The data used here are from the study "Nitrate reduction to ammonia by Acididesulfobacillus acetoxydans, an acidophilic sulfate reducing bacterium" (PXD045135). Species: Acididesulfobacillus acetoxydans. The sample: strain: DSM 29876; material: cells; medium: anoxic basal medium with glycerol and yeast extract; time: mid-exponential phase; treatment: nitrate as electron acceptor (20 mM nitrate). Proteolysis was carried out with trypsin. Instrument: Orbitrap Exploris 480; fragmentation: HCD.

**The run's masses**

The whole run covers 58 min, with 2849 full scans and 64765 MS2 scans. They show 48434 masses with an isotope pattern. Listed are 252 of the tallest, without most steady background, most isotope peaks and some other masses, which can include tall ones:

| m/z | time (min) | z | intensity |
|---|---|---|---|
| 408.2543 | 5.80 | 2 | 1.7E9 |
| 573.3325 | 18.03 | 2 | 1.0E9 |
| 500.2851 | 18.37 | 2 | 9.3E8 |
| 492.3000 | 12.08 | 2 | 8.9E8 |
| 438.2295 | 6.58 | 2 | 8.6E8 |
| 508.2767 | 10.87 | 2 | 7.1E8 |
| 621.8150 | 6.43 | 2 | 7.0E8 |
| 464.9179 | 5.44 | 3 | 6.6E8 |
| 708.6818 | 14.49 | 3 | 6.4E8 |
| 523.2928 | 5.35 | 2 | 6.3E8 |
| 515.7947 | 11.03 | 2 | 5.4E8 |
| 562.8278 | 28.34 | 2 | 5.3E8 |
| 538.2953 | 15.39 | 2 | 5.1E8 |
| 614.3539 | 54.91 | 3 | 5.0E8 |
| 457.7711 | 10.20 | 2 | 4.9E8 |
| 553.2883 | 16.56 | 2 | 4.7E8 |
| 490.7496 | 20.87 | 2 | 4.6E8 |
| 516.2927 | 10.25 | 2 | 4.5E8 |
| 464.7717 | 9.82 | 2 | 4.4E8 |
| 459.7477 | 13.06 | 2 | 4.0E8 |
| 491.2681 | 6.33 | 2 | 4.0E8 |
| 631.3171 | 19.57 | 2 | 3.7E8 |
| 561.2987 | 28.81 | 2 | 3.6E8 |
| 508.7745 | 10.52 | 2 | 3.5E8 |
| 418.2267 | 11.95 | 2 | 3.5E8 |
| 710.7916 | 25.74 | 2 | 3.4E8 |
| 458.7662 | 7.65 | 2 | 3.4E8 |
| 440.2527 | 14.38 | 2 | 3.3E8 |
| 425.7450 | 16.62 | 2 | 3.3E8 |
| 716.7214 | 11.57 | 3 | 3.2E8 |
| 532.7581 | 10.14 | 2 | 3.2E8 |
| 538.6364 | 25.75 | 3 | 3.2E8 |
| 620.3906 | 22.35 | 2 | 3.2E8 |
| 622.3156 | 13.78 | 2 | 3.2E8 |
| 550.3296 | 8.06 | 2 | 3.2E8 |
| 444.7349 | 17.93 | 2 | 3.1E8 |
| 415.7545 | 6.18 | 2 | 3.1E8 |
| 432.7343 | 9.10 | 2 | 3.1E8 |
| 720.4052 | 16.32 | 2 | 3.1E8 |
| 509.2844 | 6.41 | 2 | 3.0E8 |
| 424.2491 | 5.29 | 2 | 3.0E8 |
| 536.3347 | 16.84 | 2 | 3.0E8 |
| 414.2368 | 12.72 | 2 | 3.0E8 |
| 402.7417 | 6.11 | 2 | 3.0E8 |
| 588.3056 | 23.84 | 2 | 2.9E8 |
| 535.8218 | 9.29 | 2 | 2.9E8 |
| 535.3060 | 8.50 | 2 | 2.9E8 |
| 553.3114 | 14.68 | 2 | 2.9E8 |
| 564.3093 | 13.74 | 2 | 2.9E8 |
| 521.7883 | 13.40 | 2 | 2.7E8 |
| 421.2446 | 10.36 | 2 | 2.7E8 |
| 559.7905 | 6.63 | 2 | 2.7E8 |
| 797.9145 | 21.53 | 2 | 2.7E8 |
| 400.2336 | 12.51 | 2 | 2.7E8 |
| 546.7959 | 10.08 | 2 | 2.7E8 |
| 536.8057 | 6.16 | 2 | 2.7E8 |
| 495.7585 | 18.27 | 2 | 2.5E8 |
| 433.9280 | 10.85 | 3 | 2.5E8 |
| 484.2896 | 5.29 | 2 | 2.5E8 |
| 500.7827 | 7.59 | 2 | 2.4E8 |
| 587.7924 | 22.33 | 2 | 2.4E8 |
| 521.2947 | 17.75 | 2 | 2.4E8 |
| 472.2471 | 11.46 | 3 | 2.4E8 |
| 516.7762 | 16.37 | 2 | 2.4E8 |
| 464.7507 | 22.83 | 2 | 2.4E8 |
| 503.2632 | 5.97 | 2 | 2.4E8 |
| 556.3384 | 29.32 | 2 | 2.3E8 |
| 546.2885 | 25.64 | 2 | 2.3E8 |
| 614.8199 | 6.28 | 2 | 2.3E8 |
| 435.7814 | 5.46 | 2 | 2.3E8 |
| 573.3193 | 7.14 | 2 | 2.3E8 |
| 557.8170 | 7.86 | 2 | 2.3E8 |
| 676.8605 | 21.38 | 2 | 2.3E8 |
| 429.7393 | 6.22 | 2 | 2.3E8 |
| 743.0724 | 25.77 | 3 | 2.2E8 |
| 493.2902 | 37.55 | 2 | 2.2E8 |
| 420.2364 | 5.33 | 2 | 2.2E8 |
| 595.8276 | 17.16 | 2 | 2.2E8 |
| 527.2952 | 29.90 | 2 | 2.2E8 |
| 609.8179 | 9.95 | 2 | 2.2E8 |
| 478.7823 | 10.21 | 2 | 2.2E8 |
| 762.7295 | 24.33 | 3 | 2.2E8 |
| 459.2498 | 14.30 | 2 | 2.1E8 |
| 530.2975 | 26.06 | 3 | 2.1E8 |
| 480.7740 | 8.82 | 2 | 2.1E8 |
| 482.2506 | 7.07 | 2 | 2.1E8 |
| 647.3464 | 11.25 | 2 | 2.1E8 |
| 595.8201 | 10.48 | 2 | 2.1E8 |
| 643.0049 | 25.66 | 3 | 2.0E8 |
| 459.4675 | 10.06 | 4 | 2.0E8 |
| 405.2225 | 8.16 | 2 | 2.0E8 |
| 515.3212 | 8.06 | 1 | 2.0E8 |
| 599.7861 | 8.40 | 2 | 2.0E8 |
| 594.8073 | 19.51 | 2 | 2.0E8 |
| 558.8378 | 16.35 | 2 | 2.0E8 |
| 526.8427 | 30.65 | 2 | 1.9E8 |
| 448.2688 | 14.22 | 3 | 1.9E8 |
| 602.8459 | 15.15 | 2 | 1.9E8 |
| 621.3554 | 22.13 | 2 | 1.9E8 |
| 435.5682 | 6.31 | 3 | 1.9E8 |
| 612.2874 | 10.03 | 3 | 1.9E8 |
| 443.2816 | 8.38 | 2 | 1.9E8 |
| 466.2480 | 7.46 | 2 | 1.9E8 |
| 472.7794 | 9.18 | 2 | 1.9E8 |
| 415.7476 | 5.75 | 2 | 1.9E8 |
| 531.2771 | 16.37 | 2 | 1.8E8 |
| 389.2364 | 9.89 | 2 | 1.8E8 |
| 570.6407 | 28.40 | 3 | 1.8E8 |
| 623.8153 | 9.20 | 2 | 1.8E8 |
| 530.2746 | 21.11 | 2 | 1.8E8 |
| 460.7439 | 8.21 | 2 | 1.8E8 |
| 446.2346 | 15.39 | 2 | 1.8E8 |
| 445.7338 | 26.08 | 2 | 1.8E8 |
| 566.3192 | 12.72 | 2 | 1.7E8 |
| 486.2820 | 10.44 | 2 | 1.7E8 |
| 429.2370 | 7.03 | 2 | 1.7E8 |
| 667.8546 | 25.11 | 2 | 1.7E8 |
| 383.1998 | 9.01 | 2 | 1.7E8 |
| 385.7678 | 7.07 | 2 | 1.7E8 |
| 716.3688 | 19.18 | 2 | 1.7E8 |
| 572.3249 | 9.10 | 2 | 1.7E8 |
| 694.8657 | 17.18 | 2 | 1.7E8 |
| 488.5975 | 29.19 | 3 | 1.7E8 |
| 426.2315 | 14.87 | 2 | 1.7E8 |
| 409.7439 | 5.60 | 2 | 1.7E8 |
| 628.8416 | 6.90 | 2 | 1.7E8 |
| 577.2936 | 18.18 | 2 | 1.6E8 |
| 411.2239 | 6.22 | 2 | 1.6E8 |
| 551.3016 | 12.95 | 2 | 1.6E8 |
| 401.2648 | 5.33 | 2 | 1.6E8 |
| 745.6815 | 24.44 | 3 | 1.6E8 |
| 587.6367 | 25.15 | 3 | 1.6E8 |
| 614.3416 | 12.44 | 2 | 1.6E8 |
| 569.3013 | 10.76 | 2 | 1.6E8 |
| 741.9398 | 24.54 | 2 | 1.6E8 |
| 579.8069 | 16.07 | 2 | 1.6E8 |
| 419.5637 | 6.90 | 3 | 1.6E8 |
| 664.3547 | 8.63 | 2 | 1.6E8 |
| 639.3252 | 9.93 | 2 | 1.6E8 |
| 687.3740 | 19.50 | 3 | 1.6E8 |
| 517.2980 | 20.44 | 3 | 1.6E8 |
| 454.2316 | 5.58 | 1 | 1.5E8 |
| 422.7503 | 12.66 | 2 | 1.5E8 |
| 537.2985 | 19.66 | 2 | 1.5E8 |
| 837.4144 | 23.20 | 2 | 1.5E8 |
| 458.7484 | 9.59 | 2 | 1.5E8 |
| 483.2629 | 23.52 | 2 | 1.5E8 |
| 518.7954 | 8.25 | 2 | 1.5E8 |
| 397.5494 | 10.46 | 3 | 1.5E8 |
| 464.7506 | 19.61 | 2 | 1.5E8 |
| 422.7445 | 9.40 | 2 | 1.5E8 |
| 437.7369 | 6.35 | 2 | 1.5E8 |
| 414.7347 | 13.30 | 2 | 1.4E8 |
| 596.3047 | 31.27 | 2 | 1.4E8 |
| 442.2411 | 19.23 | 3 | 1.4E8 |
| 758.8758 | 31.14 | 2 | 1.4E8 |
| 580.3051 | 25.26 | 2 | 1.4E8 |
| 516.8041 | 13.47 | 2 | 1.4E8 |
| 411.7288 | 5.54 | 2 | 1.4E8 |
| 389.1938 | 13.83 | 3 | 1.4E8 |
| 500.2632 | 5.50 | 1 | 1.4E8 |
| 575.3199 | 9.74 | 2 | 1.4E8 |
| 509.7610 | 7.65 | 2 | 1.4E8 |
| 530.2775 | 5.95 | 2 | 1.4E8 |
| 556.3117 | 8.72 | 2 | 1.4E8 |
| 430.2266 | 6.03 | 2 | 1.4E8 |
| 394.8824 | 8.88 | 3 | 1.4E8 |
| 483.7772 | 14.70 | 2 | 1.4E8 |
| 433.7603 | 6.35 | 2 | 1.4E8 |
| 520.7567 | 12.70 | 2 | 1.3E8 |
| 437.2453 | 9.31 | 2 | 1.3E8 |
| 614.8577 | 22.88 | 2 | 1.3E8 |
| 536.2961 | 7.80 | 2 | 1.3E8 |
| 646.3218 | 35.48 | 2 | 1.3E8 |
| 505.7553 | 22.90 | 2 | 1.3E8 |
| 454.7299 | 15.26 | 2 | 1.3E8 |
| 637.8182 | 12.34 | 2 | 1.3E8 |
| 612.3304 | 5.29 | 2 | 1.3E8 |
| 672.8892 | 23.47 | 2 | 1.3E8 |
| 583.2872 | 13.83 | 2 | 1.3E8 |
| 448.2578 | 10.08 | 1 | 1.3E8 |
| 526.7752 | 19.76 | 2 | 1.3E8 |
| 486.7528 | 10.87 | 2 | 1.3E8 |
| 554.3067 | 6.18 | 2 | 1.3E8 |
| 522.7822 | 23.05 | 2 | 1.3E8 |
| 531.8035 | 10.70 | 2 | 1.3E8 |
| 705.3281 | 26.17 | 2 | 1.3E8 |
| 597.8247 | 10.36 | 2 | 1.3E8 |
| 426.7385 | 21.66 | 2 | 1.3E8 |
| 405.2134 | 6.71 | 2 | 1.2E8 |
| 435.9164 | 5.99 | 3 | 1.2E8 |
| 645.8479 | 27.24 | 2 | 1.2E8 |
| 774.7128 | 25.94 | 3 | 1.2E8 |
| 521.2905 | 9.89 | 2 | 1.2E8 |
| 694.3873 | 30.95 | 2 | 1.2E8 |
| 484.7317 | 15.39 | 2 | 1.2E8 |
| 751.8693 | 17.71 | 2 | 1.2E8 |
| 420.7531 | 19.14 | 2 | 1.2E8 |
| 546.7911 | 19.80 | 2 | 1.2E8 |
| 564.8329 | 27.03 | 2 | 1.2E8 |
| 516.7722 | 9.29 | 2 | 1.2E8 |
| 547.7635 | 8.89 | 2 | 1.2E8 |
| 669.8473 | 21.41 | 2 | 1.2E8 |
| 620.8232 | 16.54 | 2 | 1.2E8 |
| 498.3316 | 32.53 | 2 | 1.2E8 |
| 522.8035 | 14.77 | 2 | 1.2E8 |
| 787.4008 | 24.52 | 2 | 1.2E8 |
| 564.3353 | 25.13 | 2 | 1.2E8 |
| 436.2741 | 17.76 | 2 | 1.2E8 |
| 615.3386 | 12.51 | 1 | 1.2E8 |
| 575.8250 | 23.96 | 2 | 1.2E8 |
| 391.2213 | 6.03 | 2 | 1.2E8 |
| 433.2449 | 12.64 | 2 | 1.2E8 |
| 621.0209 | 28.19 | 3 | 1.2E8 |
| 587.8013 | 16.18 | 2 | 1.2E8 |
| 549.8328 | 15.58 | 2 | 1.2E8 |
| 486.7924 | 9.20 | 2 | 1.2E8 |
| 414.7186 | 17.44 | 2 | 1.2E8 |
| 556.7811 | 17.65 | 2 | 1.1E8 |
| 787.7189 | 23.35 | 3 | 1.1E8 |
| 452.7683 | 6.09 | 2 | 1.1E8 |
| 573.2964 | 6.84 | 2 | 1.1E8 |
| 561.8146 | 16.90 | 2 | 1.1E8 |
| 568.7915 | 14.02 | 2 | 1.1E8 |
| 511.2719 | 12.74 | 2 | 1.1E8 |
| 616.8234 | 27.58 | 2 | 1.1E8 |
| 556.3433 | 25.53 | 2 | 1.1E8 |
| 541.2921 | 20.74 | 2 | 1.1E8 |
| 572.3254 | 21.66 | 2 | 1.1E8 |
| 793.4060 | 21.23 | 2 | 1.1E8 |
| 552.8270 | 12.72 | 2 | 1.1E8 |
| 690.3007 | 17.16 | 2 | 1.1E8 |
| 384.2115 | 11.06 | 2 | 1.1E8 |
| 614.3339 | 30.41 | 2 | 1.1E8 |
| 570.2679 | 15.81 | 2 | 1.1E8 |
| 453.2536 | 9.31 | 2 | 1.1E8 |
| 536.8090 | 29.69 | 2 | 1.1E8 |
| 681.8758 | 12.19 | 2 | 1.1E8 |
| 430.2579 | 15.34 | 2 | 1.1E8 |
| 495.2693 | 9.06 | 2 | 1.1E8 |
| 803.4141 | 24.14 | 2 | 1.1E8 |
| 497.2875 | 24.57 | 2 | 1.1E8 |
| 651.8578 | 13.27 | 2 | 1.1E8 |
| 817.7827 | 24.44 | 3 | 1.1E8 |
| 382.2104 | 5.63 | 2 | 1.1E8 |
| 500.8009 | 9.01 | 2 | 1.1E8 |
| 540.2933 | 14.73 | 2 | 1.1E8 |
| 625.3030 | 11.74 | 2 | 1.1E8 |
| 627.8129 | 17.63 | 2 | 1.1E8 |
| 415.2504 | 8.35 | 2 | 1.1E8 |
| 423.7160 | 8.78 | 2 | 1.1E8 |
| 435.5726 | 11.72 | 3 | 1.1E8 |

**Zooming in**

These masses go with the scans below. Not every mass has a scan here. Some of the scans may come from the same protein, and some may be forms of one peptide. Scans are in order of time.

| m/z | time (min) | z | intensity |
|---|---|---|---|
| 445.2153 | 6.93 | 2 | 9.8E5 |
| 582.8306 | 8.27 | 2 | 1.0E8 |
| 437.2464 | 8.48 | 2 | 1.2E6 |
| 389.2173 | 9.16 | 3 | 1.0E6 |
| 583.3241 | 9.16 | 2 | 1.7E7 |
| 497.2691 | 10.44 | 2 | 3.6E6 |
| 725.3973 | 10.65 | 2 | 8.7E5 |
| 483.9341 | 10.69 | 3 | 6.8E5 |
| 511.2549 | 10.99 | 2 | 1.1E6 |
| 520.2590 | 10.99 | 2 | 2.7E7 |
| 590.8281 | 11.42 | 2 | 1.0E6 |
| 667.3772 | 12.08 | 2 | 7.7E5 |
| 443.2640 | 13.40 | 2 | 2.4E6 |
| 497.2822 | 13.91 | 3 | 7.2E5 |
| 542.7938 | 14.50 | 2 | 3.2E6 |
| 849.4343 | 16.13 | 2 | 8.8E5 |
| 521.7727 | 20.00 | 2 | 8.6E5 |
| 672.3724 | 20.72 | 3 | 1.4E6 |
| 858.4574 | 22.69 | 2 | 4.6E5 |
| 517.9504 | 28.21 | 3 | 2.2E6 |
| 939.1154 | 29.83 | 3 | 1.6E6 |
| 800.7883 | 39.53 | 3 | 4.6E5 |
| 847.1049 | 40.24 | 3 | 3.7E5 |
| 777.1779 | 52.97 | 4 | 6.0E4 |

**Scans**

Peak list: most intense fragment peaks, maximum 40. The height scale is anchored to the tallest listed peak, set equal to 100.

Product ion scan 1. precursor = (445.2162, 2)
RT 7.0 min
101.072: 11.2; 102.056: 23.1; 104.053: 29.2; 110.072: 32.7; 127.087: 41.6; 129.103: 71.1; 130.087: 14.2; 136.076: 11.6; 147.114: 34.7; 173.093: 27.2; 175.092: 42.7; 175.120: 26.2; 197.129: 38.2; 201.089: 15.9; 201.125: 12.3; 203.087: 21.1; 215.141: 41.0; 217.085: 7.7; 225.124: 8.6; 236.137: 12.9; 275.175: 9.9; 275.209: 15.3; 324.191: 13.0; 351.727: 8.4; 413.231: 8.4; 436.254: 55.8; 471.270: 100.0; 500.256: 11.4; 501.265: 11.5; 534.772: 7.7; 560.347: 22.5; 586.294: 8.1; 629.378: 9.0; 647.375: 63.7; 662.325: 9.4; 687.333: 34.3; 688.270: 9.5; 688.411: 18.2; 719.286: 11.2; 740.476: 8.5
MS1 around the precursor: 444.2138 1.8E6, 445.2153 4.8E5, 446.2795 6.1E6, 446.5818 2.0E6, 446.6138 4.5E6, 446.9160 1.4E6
Ion assignments: {"101.072": "imm(Q)", "104.053": "imm(M)", "175.092": "a2", "175.120": "y1", "203.087": "b2", "236.137": "y4²⁺", "471.270": "y4", "586.294": "y5", "687.333": "y6"}
Proposed sequence: AMTDPAQR - 0.95
Source protein: Anti-sigma factor N-terminus (DEACI_0343, A0A8S0XAD8)

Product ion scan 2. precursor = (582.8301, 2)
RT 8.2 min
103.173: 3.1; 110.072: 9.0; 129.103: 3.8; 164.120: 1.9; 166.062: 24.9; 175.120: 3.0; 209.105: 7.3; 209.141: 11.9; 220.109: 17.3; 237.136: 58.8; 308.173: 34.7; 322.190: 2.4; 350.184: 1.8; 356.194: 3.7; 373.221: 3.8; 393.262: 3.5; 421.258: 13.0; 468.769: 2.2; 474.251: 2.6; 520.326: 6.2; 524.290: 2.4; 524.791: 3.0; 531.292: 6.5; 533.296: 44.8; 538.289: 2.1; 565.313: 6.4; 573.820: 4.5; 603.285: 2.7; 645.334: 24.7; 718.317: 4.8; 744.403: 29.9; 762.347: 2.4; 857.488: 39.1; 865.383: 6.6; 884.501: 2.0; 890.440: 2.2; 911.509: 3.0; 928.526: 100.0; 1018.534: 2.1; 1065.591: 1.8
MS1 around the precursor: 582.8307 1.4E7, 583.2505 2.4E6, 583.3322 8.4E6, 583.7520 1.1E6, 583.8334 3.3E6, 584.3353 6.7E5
Ion assignments: {"110.072": "imm(H)", "175.120": "y1", "209.105": "internal HA", "209.141": "a2", "237.136": "b2", "308.173": "b3", "322.190": "internal HAL", "356.194": "y3-NH3", "373.221": "y3", "393.262": "a4", "421.258": "b4", "520.326": "b5", "524.290": "y10-H2O²⁺", "524.791": "y10-H2O²⁺+i", "531.292": "y5", "533.296": "y10²⁺", "573.820": "precursor-H2O²⁺", "645.334": "y6", "744.403": "y7", "857.488": "y8", "928.526": "y9", "1065.591": "y10"}
Proposed sequence: VHALVNGTPTR - 0.99
Source protein: Large ribosomal subunit protein bL28 (rpmB, A0A8S0Y022)

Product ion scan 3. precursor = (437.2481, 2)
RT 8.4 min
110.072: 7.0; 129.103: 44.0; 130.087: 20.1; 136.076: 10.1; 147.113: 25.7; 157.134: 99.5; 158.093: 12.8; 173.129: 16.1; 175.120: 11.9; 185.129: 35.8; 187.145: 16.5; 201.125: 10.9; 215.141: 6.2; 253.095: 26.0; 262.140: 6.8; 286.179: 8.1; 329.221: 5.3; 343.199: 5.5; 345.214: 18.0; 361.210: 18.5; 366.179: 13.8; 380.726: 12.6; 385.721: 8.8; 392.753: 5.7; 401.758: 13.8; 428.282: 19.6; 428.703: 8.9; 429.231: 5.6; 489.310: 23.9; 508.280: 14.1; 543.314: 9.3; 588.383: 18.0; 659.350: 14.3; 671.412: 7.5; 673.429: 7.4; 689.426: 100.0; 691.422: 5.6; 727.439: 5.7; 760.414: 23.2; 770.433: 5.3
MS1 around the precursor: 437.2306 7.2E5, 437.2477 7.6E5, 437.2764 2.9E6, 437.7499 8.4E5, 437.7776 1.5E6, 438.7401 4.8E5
Ion assignments: {"158.093": "y1-NH3", "173.129": "a2", "175.120": "y1", "201.125": "b2", "329.221": "b3", "760.414": "y6"}
Proposed sequence: LSKNQQR - 0.35; LAGSLQER - 0.10; another sequence or form - 0.55

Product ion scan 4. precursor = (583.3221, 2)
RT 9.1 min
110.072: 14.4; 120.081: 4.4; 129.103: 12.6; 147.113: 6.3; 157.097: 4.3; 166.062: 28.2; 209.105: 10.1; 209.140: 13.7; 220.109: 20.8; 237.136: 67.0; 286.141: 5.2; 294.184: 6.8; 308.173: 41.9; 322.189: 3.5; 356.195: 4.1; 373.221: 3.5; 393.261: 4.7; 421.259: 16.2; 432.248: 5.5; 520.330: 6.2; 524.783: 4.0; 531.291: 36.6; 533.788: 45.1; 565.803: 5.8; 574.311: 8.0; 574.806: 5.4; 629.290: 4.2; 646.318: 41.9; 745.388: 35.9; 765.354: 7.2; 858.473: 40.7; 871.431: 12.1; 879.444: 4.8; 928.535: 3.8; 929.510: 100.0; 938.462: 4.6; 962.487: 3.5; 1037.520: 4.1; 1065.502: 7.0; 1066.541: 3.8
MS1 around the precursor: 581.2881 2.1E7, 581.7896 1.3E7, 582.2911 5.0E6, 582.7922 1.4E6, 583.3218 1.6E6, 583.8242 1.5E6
Relative to scan 2, the neutral mass is about 0.98 Da heavier. Recurring here: scan 2's b2, b3, b4, b5, y3 and y5. Moved by the same mass, divided by the ion's charge: that scan's y6 to 646.318, y7 to 745.388, y8 to 858.473, y9 to 929.510, y10²⁺ to 533.788.
Ion assignments: {"110.072": "imm(H)", "209.105": "internal HA", "209.140": "a2", "237.136": "b2", "308.173": "b3", "322.189": "internal HAL", "356.195": "y3-NH3", "373.221": "y3", "393.261": "a4", "421.259": "b4", "520.330": "b5", "524.783": "y10-H2O²⁺", "531.291": "y5", "533.788": "y10²⁺", "574.311": "precursor-H2O²⁺", "574.806": "precursor-NH3²⁺", "629.290": "y6-NH3", "646.318": "y6", "745.388": "y7", "858.473": "y8", "929.510": "y9"}
Proposed sequence: VHALVN[Deamidated]GTPTR - 0.99
Source protein: Large ribosomal subunit protein bL28 (rpmB, A0A8S0Y022)

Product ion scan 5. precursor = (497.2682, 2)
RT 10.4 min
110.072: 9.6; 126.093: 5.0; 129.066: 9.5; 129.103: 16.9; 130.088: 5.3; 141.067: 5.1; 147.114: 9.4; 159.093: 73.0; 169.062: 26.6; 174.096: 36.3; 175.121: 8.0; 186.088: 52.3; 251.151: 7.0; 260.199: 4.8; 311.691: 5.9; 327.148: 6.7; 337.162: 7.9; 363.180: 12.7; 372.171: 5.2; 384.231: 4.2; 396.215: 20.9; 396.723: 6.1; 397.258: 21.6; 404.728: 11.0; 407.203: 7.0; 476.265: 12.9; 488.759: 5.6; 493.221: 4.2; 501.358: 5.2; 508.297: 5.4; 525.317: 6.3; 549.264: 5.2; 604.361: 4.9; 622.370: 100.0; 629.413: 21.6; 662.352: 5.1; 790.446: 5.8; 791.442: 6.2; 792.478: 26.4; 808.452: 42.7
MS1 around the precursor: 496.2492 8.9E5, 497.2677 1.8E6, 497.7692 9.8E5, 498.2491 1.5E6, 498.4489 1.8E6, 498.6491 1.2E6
Ion assignments: {"110.072": "imm(H)", "129.103": "y1-H2O", "130.088": "y1-NH3", "147.114": "y1", "159.093": "imm(W)", "169.062": "b2-NH3", "186.088": "b2", "251.151": "internal HL", "260.199": "y2", "311.691": "y5²⁺", "363.180": "internal PQH", "372.171": "b3", "396.215": "y6-NH3²⁺", "397.258": "y3", "404.728": "y6²⁺", "476.265": "internal PQHL", "488.759": "precursor-NH3²⁺", "525.317": "y4", "549.264": "internal WPQH", "622.370": "y5", "808.452": "y6"}
Proposed sequence: GQWPQHLK - 0.99
Source protein: Probable GTP-binding protein EngB (engB, A0A8S0WVA2)

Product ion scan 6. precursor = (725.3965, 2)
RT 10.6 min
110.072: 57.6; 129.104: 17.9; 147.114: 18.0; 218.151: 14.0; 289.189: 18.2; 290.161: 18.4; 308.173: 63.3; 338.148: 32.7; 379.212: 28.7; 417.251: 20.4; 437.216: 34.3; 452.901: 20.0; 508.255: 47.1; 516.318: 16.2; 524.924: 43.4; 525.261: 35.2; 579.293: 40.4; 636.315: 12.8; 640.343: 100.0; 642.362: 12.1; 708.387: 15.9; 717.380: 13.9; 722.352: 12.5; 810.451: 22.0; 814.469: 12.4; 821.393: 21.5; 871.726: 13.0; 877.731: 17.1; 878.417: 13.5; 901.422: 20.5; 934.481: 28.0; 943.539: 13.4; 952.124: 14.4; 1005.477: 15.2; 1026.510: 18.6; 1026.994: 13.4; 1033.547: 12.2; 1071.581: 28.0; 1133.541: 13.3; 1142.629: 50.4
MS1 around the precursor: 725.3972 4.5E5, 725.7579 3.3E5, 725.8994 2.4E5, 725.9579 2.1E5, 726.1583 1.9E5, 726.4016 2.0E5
Ion assignments: {"110.072": "imm(H)", "129.104": "y1-H2O", "147.114": "y1", "218.151": "y2", "289.189": "y3", "290.161": "b3-H2O", "308.173": "b3", "338.148": "internal HAE", "379.212": "b4", "417.251": "y4", "437.216": "internal VHAE", "508.255": "b5", "516.318": "y5", "636.315": "b6", "640.343": "y12²⁺", "821.393": "b8", "934.481": "b9", "1033.547": "b10", "1071.581": "y10", "1142.629": "y11"}
Proposed sequence: AVHAEQNALVQAAK - 0.99
Source protein: dCMP deaminase (DEACI_0364, A0A8S0XUU1)

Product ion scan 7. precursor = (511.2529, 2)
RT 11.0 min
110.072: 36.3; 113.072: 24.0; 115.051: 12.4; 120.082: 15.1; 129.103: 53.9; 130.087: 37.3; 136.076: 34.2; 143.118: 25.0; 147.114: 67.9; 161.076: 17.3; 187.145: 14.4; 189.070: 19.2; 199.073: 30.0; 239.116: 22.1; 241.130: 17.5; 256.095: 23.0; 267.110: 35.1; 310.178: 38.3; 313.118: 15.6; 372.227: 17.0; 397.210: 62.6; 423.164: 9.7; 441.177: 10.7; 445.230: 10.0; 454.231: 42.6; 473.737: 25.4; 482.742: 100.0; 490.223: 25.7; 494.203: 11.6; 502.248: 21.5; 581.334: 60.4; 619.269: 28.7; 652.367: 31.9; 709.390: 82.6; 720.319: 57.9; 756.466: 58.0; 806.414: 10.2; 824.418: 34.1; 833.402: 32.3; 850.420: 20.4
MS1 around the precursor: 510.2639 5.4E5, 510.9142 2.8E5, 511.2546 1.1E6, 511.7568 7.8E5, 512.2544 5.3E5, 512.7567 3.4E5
Ion assignments: {"115.051": "b2", "129.103": "y1-H2O", "130.087": "y1-NH3", "136.076": "imm(Y)", "147.114": "y1", "199.073": "internal T[Dehydrated]D", "256.095": "internal GT[Dehydrated]D", "310.178": "y2", "313.118": "b4", "397.210": "y3", "423.164": "b6-H2O", "441.177": "b6", "445.230": "y9-H2O²⁺", "454.231": "y9²⁺", "473.737": "y10-H2O²⁺", "482.742": "y10²⁺", "494.203": "b7-H2O", "502.248": "precursor-H2O²⁺", "581.334": "y5", "652.367": "y6", "709.390": "y7", "806.414": "y8-H2O", "824.418": "y8"}
Proposed sequence: GGT[Dehydrated]DGAALSYK - 0.80; GGTD[Dehydrated]GAALSYK - 0.05
Source protein: Peptidase T (pepT, A0A8S0WWP2)

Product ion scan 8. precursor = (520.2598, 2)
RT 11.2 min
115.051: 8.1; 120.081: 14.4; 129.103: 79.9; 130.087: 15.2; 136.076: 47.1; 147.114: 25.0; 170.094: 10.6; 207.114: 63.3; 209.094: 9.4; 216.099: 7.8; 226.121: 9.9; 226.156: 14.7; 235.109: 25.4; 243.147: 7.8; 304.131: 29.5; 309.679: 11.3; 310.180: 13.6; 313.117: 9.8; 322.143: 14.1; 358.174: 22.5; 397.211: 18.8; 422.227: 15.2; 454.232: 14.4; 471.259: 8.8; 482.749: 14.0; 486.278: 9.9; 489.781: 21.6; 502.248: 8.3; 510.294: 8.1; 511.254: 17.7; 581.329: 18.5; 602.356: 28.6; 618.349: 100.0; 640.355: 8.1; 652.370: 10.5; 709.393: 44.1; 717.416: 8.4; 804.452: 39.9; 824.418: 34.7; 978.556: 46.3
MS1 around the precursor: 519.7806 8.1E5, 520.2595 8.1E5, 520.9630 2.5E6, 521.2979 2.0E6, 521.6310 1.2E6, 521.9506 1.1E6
Ion assignments: {"115.051": "b2", "129.103": "y1-H2O", "130.087": "y1-NH3", "136.076": "imm(Y)", "147.114": "y1", "216.099": "b3", "310.180": "y2", "313.117": "b4-H2O", "397.211": "y3", "454.232": "y9-H2O²⁺", "482.749": "y10-H2O²⁺", "510.294": "y4", "511.254": "precursor-H2O²⁺", "581.329": "y5", "652.370": "y6", "709.393": "y7", "824.418": "y8"}
Proposed sequence: GGTDGAALSYK - 0.99
Source protein: Peptidase T (pepT, A0A8S0WWP2)

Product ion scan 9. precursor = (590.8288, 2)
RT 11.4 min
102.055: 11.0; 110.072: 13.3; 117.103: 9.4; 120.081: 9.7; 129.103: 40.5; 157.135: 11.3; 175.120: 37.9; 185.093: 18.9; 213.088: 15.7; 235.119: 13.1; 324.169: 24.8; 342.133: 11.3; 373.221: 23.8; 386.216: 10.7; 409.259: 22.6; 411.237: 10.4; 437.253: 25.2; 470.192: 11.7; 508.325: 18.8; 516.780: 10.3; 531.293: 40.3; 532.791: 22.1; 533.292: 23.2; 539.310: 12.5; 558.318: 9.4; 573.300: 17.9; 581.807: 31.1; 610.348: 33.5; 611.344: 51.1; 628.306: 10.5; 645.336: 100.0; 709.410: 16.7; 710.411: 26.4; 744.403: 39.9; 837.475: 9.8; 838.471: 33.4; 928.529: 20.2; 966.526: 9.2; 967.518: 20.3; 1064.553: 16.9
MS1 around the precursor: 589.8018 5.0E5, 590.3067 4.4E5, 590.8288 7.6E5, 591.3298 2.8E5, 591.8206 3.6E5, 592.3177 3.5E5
Against scan 2, the neutral mass is about 16.00 Da heavier. Shared peaks include that scan's y1, y3, y5, y6, y7 and y9. Shifted by that mass: that scan's b3 to 324.169, b4 to 437.253.
Ion assignments: {"110.072": "imm(H)", "175.120": "y1", "235.119": "b2-H2O", "324.169": "b3", "373.221": "y3", "409.259": "a4", "437.253": "b4", "531.293": "y5", "628.306": "y6-NH3", "645.336": "y6", "744.403": "y7", "928.529": "y9", "1064.553": "y10-NH3"}
Proposed sequence: VH[Oxidation]ALVNGTPTR - 0.65; another sequence or form - 0.35
Source protein: Large ribosomal subunit protein bL28 (rpmB, A0A8S0Y022), if the peptide is right

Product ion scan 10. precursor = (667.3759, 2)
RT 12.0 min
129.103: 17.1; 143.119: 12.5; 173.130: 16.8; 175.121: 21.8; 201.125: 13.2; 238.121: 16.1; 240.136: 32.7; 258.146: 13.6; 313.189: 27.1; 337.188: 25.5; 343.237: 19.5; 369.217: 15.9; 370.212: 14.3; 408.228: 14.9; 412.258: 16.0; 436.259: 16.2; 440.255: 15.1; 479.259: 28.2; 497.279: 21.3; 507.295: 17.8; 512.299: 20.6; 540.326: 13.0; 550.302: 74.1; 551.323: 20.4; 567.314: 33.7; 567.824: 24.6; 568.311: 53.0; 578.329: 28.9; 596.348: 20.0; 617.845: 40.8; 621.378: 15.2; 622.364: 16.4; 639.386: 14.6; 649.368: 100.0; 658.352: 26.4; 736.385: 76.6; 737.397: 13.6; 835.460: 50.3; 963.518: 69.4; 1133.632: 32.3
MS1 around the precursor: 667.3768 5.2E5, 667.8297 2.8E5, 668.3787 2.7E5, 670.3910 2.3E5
Ion assignments: {"173.130": "a2", "175.121": "y1", "201.125": "b2", "240.136": "b3-H2O", "258.146": "b3", "512.299": "y4", "567.314": "y10²⁺", "617.845": "y11²⁺", "649.368": "y5", "736.385": "y6", "835.460": "y7", "963.518": "y8", "1133.632": "y10"}
Proposed sequence: VTGIQVSHSHIR - 0.99
Source protein: Large ribosomal subunit protein bL28 (rpmB, A0A8S0Y022)

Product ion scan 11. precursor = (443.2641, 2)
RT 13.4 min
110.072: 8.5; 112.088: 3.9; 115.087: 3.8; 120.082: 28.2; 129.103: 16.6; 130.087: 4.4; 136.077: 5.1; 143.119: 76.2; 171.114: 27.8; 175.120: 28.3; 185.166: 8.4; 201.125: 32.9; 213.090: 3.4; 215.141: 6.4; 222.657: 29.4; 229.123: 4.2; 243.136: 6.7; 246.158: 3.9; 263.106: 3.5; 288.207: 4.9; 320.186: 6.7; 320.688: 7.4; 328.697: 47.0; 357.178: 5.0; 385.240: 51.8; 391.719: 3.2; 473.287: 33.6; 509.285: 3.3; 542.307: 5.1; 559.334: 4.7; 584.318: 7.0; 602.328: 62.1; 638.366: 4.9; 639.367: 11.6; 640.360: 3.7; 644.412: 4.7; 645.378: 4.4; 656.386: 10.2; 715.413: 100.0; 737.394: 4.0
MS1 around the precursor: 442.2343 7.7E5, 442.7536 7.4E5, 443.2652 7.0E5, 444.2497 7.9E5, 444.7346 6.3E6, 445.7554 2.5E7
Ion assignments: {"112.088": "imm(R-NH3)", "143.119": "a2", "171.114": "b2", "175.120": "y1", "215.141": "internal IE-CO", "243.136": "internal IE", "246.158": "y2", "357.178": "internal IEN", "473.287": "y4", "584.318": "y5-H2O", "602.328": "y5", "715.413": "y6"}
Proposed sequence: AVIENIAR - 0.85; another sequence or form - 0.15
Source protein: Peptidase T (pepT, A0A8S0WWP2)

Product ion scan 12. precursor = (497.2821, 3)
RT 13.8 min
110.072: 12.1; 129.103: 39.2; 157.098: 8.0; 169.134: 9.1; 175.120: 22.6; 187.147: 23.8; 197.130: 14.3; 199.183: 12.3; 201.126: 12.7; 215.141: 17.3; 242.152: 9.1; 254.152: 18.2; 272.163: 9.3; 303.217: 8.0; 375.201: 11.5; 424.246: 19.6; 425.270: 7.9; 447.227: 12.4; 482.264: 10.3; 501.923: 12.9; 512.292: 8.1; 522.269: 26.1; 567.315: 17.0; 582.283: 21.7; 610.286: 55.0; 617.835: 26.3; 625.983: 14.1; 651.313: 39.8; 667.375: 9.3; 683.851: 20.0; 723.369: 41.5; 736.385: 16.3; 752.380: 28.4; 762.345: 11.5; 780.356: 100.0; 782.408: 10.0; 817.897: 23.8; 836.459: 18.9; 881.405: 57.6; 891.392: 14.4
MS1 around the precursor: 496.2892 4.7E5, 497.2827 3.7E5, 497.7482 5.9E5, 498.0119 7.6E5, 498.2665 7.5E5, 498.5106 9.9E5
Against scan 10, the neutral mass is about 156.09 Da heavier. Recurring here: scan 10's y1, y4, y6, y10²⁺ and y11²⁺.
Ion assignments: {"110.072": "imm(H)", "129.103": "a2", "157.098": "b2", "175.120": "y1", "254.152": "internal TGI-H2O", "272.163": "internal TGI", "425.270": "y3", "482.264": "y8²⁺", "512.292": "y4", "567.315": "y10²⁺", "617.835": "y11²⁺", "667.375": "y12²⁺", "736.385": "y6"}
Proposed sequence: GVVTGIQVSHSHIR - 0.99
Source protein: Large ribosomal subunit protein bL28 (rpmB, A0A8S0Y022)

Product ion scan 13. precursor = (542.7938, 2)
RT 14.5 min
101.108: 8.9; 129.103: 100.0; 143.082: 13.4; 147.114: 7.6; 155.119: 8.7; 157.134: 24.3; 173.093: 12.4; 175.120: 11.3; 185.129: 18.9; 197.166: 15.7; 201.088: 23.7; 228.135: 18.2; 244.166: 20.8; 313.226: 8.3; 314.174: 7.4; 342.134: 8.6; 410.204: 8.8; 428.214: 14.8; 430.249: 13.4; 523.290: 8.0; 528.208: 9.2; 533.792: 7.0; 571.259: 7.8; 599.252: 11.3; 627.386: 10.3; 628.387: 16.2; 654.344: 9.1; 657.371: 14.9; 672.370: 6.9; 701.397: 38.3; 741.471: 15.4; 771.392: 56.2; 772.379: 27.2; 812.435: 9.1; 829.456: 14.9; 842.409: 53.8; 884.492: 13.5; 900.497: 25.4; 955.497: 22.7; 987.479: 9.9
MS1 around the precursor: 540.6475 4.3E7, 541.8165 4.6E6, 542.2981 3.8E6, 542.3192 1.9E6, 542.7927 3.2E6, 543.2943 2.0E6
Ion assignments: {"173.093": "a2", "175.120": "y1", "201.088": "b2", "314.174": "b3", "410.204": "b4-H2O", "428.214": "b4", "523.290": "b5-H2O", "533.792": "precursor-H2O²⁺", "657.371": "y6", "884.492": "y8"}
Proposed sequence: EALNIPSGQR - 0.90
Source protein: dCMP deaminase (DEACI_0364, A0A8S0XUU1)

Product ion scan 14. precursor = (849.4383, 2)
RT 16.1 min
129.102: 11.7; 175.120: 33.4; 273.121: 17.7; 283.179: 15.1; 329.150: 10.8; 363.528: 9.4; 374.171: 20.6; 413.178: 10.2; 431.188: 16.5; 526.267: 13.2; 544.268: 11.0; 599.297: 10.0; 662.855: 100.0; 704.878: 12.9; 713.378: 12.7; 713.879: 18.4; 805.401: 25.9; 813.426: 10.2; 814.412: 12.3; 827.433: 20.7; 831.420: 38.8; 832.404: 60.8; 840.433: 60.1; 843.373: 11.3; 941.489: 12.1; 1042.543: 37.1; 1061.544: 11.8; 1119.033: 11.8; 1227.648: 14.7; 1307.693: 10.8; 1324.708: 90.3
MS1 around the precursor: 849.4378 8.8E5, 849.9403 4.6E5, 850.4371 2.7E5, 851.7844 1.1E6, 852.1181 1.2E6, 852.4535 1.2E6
Ion assignments: {"175.120": "y1", "273.121": "b3", "283.179": "internal PGK", "374.171": "b4", "599.297": "y4", "662.855": "y11²⁺", "704.878": "y12-NH3²⁺", "713.378": "y12²⁺", "713.879": "y12²⁺+i", "813.426": "y6", "840.433": "precursor-H2O²⁺", "941.489": "y7", "1042.543": "y8", "1227.648": "y10", "1307.693": "y11-NH3", "1324.708": "y11"}
Proposed sequence: TGNTPGKTQTLNFYR - 0.99
Source protein: Probable GTP-binding protein EngB (engB, A0A8S0WVA2)

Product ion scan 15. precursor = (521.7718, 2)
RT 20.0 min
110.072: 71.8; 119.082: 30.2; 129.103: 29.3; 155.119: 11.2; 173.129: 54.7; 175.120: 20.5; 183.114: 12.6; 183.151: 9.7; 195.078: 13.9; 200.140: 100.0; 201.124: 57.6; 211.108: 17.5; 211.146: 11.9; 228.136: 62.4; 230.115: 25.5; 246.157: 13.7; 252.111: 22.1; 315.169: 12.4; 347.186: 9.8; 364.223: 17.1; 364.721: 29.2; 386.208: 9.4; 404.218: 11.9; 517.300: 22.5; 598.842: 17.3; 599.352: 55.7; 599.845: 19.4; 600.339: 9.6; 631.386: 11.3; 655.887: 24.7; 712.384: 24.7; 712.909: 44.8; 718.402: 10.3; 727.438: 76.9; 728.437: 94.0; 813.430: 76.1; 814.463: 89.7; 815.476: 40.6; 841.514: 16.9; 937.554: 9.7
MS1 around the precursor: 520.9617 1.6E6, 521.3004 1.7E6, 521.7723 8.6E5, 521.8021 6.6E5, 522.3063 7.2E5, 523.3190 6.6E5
Ion assignments: {"175.120": "y1", "230.115": "b2", "712.384": "y5", "813.430": "y6"}
Proposed sequence: TQTLNFYR - 0.90
Source protein: Probable GTP-binding protein EngB (engB, A0A8S0WVA2)

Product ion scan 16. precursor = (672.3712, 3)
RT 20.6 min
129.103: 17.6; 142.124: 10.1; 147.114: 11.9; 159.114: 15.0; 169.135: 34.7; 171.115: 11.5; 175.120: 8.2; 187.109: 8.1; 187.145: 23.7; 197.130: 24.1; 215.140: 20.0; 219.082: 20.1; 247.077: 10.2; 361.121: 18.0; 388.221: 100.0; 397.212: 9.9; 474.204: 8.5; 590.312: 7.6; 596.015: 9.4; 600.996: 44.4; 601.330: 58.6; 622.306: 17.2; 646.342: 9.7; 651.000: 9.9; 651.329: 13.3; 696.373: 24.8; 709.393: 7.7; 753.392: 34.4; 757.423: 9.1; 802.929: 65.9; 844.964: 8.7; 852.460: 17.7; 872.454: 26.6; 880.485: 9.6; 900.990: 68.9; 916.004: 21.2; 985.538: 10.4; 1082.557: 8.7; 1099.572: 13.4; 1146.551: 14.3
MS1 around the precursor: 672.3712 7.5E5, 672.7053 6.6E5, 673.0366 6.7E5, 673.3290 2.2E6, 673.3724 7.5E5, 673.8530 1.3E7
Compared with scan 8, the neutral mass is about 975.59 Da heavier. Shared peaks include scan 8's y1, y3 and y7.
Ion assignments: {"129.103": "y1-H2O", "147.114": "y1", "187.145": "a2", "197.130": "b2-H2O", "215.140": "b2", "397.212": "y3", "600.996": "y18³⁺", "601.330": "y18³⁺+i", "696.373": "y14²⁺", "709.393": "y7", "753.392": "y15²⁺", "802.929": "y16²⁺", "844.964": "b18-NH3²⁺", "852.460": "y17²⁺", "900.990": "y18²⁺"}
Proposed sequence: ITPVVNPVRGGTDGAALSYK - 0.90
Source protein: Peptidase T (pepT, A0A8S0WWP2)

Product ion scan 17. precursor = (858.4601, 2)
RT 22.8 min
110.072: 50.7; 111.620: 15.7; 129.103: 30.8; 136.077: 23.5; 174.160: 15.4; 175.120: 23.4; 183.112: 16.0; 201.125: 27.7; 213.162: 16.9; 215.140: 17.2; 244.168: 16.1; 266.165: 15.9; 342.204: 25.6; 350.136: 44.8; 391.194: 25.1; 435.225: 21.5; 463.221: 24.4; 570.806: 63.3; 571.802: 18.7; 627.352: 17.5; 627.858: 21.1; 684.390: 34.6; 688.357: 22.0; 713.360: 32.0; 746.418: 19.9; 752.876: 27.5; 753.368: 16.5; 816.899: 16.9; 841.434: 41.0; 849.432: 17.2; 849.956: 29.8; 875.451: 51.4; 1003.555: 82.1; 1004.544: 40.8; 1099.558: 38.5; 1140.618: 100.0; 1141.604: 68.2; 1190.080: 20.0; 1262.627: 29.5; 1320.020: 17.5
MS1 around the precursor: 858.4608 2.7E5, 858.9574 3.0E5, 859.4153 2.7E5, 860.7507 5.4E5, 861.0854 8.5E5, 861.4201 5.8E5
Ion assignments: {"110.072": "imm(H)", "175.120": "y1", "183.112": "internal LS-H2O", "201.125": "internal LS", "266.165": "internal HK", "342.204": "internal DLL", "350.136": "b3", "391.194": "y3", "435.225": "a4", "463.221": "b4", "570.806": "y9²⁺", "627.352": "y10²⁺", "627.858": "y10²⁺+i", "713.360": "b6", "746.418": "y6", "849.432": "precursor-H2O²⁺", "875.451": "y7", "1003.555": "y8", "1099.558": "b9", "1140.618": "y9"}
Proposed sequence: FSDLLHKEEILSER - 0.99
Source protein: AMP-dependent synthetase/ligase (DEACI_1854, A0A8S0WXY8)

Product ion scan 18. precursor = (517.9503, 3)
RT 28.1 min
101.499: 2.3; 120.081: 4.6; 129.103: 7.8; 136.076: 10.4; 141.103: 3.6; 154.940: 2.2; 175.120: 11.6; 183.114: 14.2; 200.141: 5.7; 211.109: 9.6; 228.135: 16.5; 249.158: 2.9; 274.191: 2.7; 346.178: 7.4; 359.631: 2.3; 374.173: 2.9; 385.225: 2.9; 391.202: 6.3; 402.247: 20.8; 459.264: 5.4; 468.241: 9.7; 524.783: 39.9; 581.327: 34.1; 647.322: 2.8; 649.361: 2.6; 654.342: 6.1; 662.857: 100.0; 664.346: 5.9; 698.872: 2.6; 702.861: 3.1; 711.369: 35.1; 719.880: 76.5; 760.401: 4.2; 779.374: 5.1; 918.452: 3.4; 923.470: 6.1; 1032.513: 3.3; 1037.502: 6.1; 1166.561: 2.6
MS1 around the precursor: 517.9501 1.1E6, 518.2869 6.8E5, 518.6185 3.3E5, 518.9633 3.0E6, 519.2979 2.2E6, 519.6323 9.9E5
Ion assignments: {"120.081": "imm(F)", "136.076": "imm(Y)", "175.120": "y1", "200.141": "a2", "211.109": "b2-NH3", "228.135": "b2", "274.191": "y2", "374.173": "b3-NH3", "385.225": "y3-NH3", "391.202": "b3", "402.247": "y3", "468.241": "y7²⁺", "524.783": "y8²⁺", "581.327": "y9²⁺", "647.322": "y5-NH3", "654.342": "y10-NH3²⁺", "662.857": "y10²⁺", "664.346": "y5", "711.369": "y11-NH3²⁺", "719.880": "y11²⁺", "779.374": "y6", "918.452": "y7-NH3"}
Proposed sequence: LNYLIRDFDQVR - 0.99
Source protein: Peptidase T (pepT, A0A8S0WWP2)

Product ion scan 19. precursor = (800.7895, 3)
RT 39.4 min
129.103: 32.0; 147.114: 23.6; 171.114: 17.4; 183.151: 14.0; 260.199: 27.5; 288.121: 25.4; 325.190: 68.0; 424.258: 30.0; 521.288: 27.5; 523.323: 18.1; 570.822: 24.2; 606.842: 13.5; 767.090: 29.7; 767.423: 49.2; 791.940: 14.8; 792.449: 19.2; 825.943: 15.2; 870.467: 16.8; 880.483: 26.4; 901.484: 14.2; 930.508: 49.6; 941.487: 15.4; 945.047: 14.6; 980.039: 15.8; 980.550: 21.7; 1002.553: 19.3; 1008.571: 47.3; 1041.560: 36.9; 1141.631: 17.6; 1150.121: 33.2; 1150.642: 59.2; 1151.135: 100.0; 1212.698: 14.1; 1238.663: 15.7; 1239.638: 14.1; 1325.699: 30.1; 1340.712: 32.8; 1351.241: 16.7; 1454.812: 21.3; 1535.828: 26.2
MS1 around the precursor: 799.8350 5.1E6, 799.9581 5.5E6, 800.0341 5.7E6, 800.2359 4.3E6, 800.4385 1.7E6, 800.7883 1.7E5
Ion assignments: {"171.114": "b2", "325.190": "b4-H2O", "424.258": "b5-H2O", "523.323": "b6-H2O", "930.508": "y16²⁺", "980.039": "y17²⁺", "980.550": "y17²⁺+i", "1008.571": "y8", "1238.663": "y10", "1325.699": "y11", "1535.828": "y13"}
Proposed sequence: LGATVVPINPLSTEPELLHIMR - 0.90
Source protein: AMP-dependent synthetase/ligase (DEACI_1854, A0A8S0WXY8)

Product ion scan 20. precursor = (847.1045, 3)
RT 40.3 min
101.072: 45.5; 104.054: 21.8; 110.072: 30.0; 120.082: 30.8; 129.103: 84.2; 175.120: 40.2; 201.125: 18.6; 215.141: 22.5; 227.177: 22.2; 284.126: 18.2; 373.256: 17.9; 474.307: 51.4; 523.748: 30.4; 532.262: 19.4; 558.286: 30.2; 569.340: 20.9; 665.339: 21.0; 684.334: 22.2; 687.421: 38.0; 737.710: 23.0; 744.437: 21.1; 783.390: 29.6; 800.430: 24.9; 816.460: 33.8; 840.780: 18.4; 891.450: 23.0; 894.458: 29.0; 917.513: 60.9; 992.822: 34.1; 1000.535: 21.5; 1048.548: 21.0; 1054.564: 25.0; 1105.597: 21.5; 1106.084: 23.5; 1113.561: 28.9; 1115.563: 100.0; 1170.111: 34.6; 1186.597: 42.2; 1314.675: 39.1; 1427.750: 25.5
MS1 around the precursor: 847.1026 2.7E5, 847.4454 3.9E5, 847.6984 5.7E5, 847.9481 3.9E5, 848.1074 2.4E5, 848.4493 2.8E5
Ion assignments: {"101.072": "imm(Q)", "104.054": "imm(M)", "110.072": "imm(H)", "175.120": "y1", "215.141": "a2", "284.126": "internal PGE", "532.262": "y4", "558.286": "y9²⁺", "1048.548": "y19-NH3²⁺", "1115.563": "y9", "1186.597": "y10", "1314.675": "y11", "1427.750": "y12"}
Proposed sequence: ELSPGETGELVIQAPELMLGYHR - 0.90
Source protein: AMP-dependent synthetase/ligase (DEACI_1854, A0A8S0WXY8)

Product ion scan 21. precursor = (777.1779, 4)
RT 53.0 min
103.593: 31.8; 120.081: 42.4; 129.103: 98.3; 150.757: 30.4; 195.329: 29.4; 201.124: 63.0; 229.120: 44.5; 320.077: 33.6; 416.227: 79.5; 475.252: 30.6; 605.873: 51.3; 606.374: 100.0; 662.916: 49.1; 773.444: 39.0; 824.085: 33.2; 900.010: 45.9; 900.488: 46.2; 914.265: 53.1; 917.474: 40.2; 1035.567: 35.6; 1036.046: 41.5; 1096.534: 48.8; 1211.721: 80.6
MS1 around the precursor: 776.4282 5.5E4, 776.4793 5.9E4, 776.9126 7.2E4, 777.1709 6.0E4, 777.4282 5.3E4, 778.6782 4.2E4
Ion assignments: none made
Proposed sequence: no peptide assigned

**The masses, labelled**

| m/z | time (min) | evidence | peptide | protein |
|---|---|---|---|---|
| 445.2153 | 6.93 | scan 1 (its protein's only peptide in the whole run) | AMTDPAQR | Anti-sigma factor N-terminus (A0A8S0XAD8) (rests on one peptide) |
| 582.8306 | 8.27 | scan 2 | VHALVNGTPTR | rpmB |
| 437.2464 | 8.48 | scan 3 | LSKNQQR (only a guess) | - |
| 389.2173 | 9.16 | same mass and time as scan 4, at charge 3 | VHALVN[Deamidated]GTPTR | rpmB |
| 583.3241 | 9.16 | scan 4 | VHALVN[Deamidated]GTPTR | rpmB |
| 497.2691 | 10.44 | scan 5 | GQWPQHLK | engB |
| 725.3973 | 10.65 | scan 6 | AVHAEQNALVQAAK | dCMP deaminase (A0A8S0XUU1) |
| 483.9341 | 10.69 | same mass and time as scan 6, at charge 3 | AVHAEQNALVQAAK | dCMP deaminase (A0A8S0XUU1) |
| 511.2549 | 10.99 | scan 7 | GGT[Dehydrated]DGAALSYK (site uncertain) | pepT |
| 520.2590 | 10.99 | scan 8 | GGTDGAALSYK | pepT |
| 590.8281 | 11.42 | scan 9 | VH[Oxidation]ALVNGTPTR (uncertain) | rpmB, if the peptide is right |
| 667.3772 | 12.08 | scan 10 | VTGIQVSHSHIR | rpmB |
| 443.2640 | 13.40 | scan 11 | AVIENIAR | pepT |
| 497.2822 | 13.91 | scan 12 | GVVTGIQVSHSHIR | rpmB |
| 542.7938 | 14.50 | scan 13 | EALNIPSGQR | dCMP deaminase (A0A8S0XUU1) |
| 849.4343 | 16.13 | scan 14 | TGNTPGKTQTLNFYR | engB |
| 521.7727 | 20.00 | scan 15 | TQTLNFYR | engB |
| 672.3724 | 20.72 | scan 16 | ITPVVNPVRGGTDGAALSYK | pepT |
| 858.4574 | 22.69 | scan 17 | FSDLLHKEEILSER | AMP-dependent synthetase/ligase (A0A8S0WXY8) |
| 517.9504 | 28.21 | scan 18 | LNYLIRDFDQVR | pepT |
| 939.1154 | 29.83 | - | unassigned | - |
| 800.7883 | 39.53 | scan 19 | LGATVVPINPLSTEPELLHIMR | AMP-dependent synthetase/ligase (A0A8S0WXY8) |
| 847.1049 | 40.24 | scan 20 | ELSPGETGELVIQAPELMLGYHR | AMP-dependent synthetase/ligase (A0A8S0WXY8) |
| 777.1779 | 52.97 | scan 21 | unassigned | - |

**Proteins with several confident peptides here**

- Scans 2, 4, 10 and 12: 3 peptides of Large ribosomal subunit protein bL28 (rpmB, A0A8S0Y022). These scans cover residues 11-24 and 36-46 of its 63 residues. Scan 9 may belong here too.
- Scans 5, 14 and 15: 3 peptides of Probable GTP-binding protein EngB (engB, A0A8S0WVA2). These scans cover residues 52-66 and 150-157 of its 198 residues.
- Scans 6 and 13: 2 peptides of dCMP deaminase (DEACI_0364, A0A8S0XUU1). These scans cover residues 66-75 and 81-94 of its 155 residues.
- Scans 7, 8, 11, 16 and 18: 4 peptides of Peptidase T (pepT, A0A8S0WWP2). These scans cover residues 277-288, 294-301 and 346-365 of its 409 residues.
- Scans 17, 19 and 20: 3 peptides of AMP-dependent synthetase/ligase (DEACI_1854, A0A8S0WXY8). These scans cover residues 103-124, 196-209 and 406-428 of its 560 residues.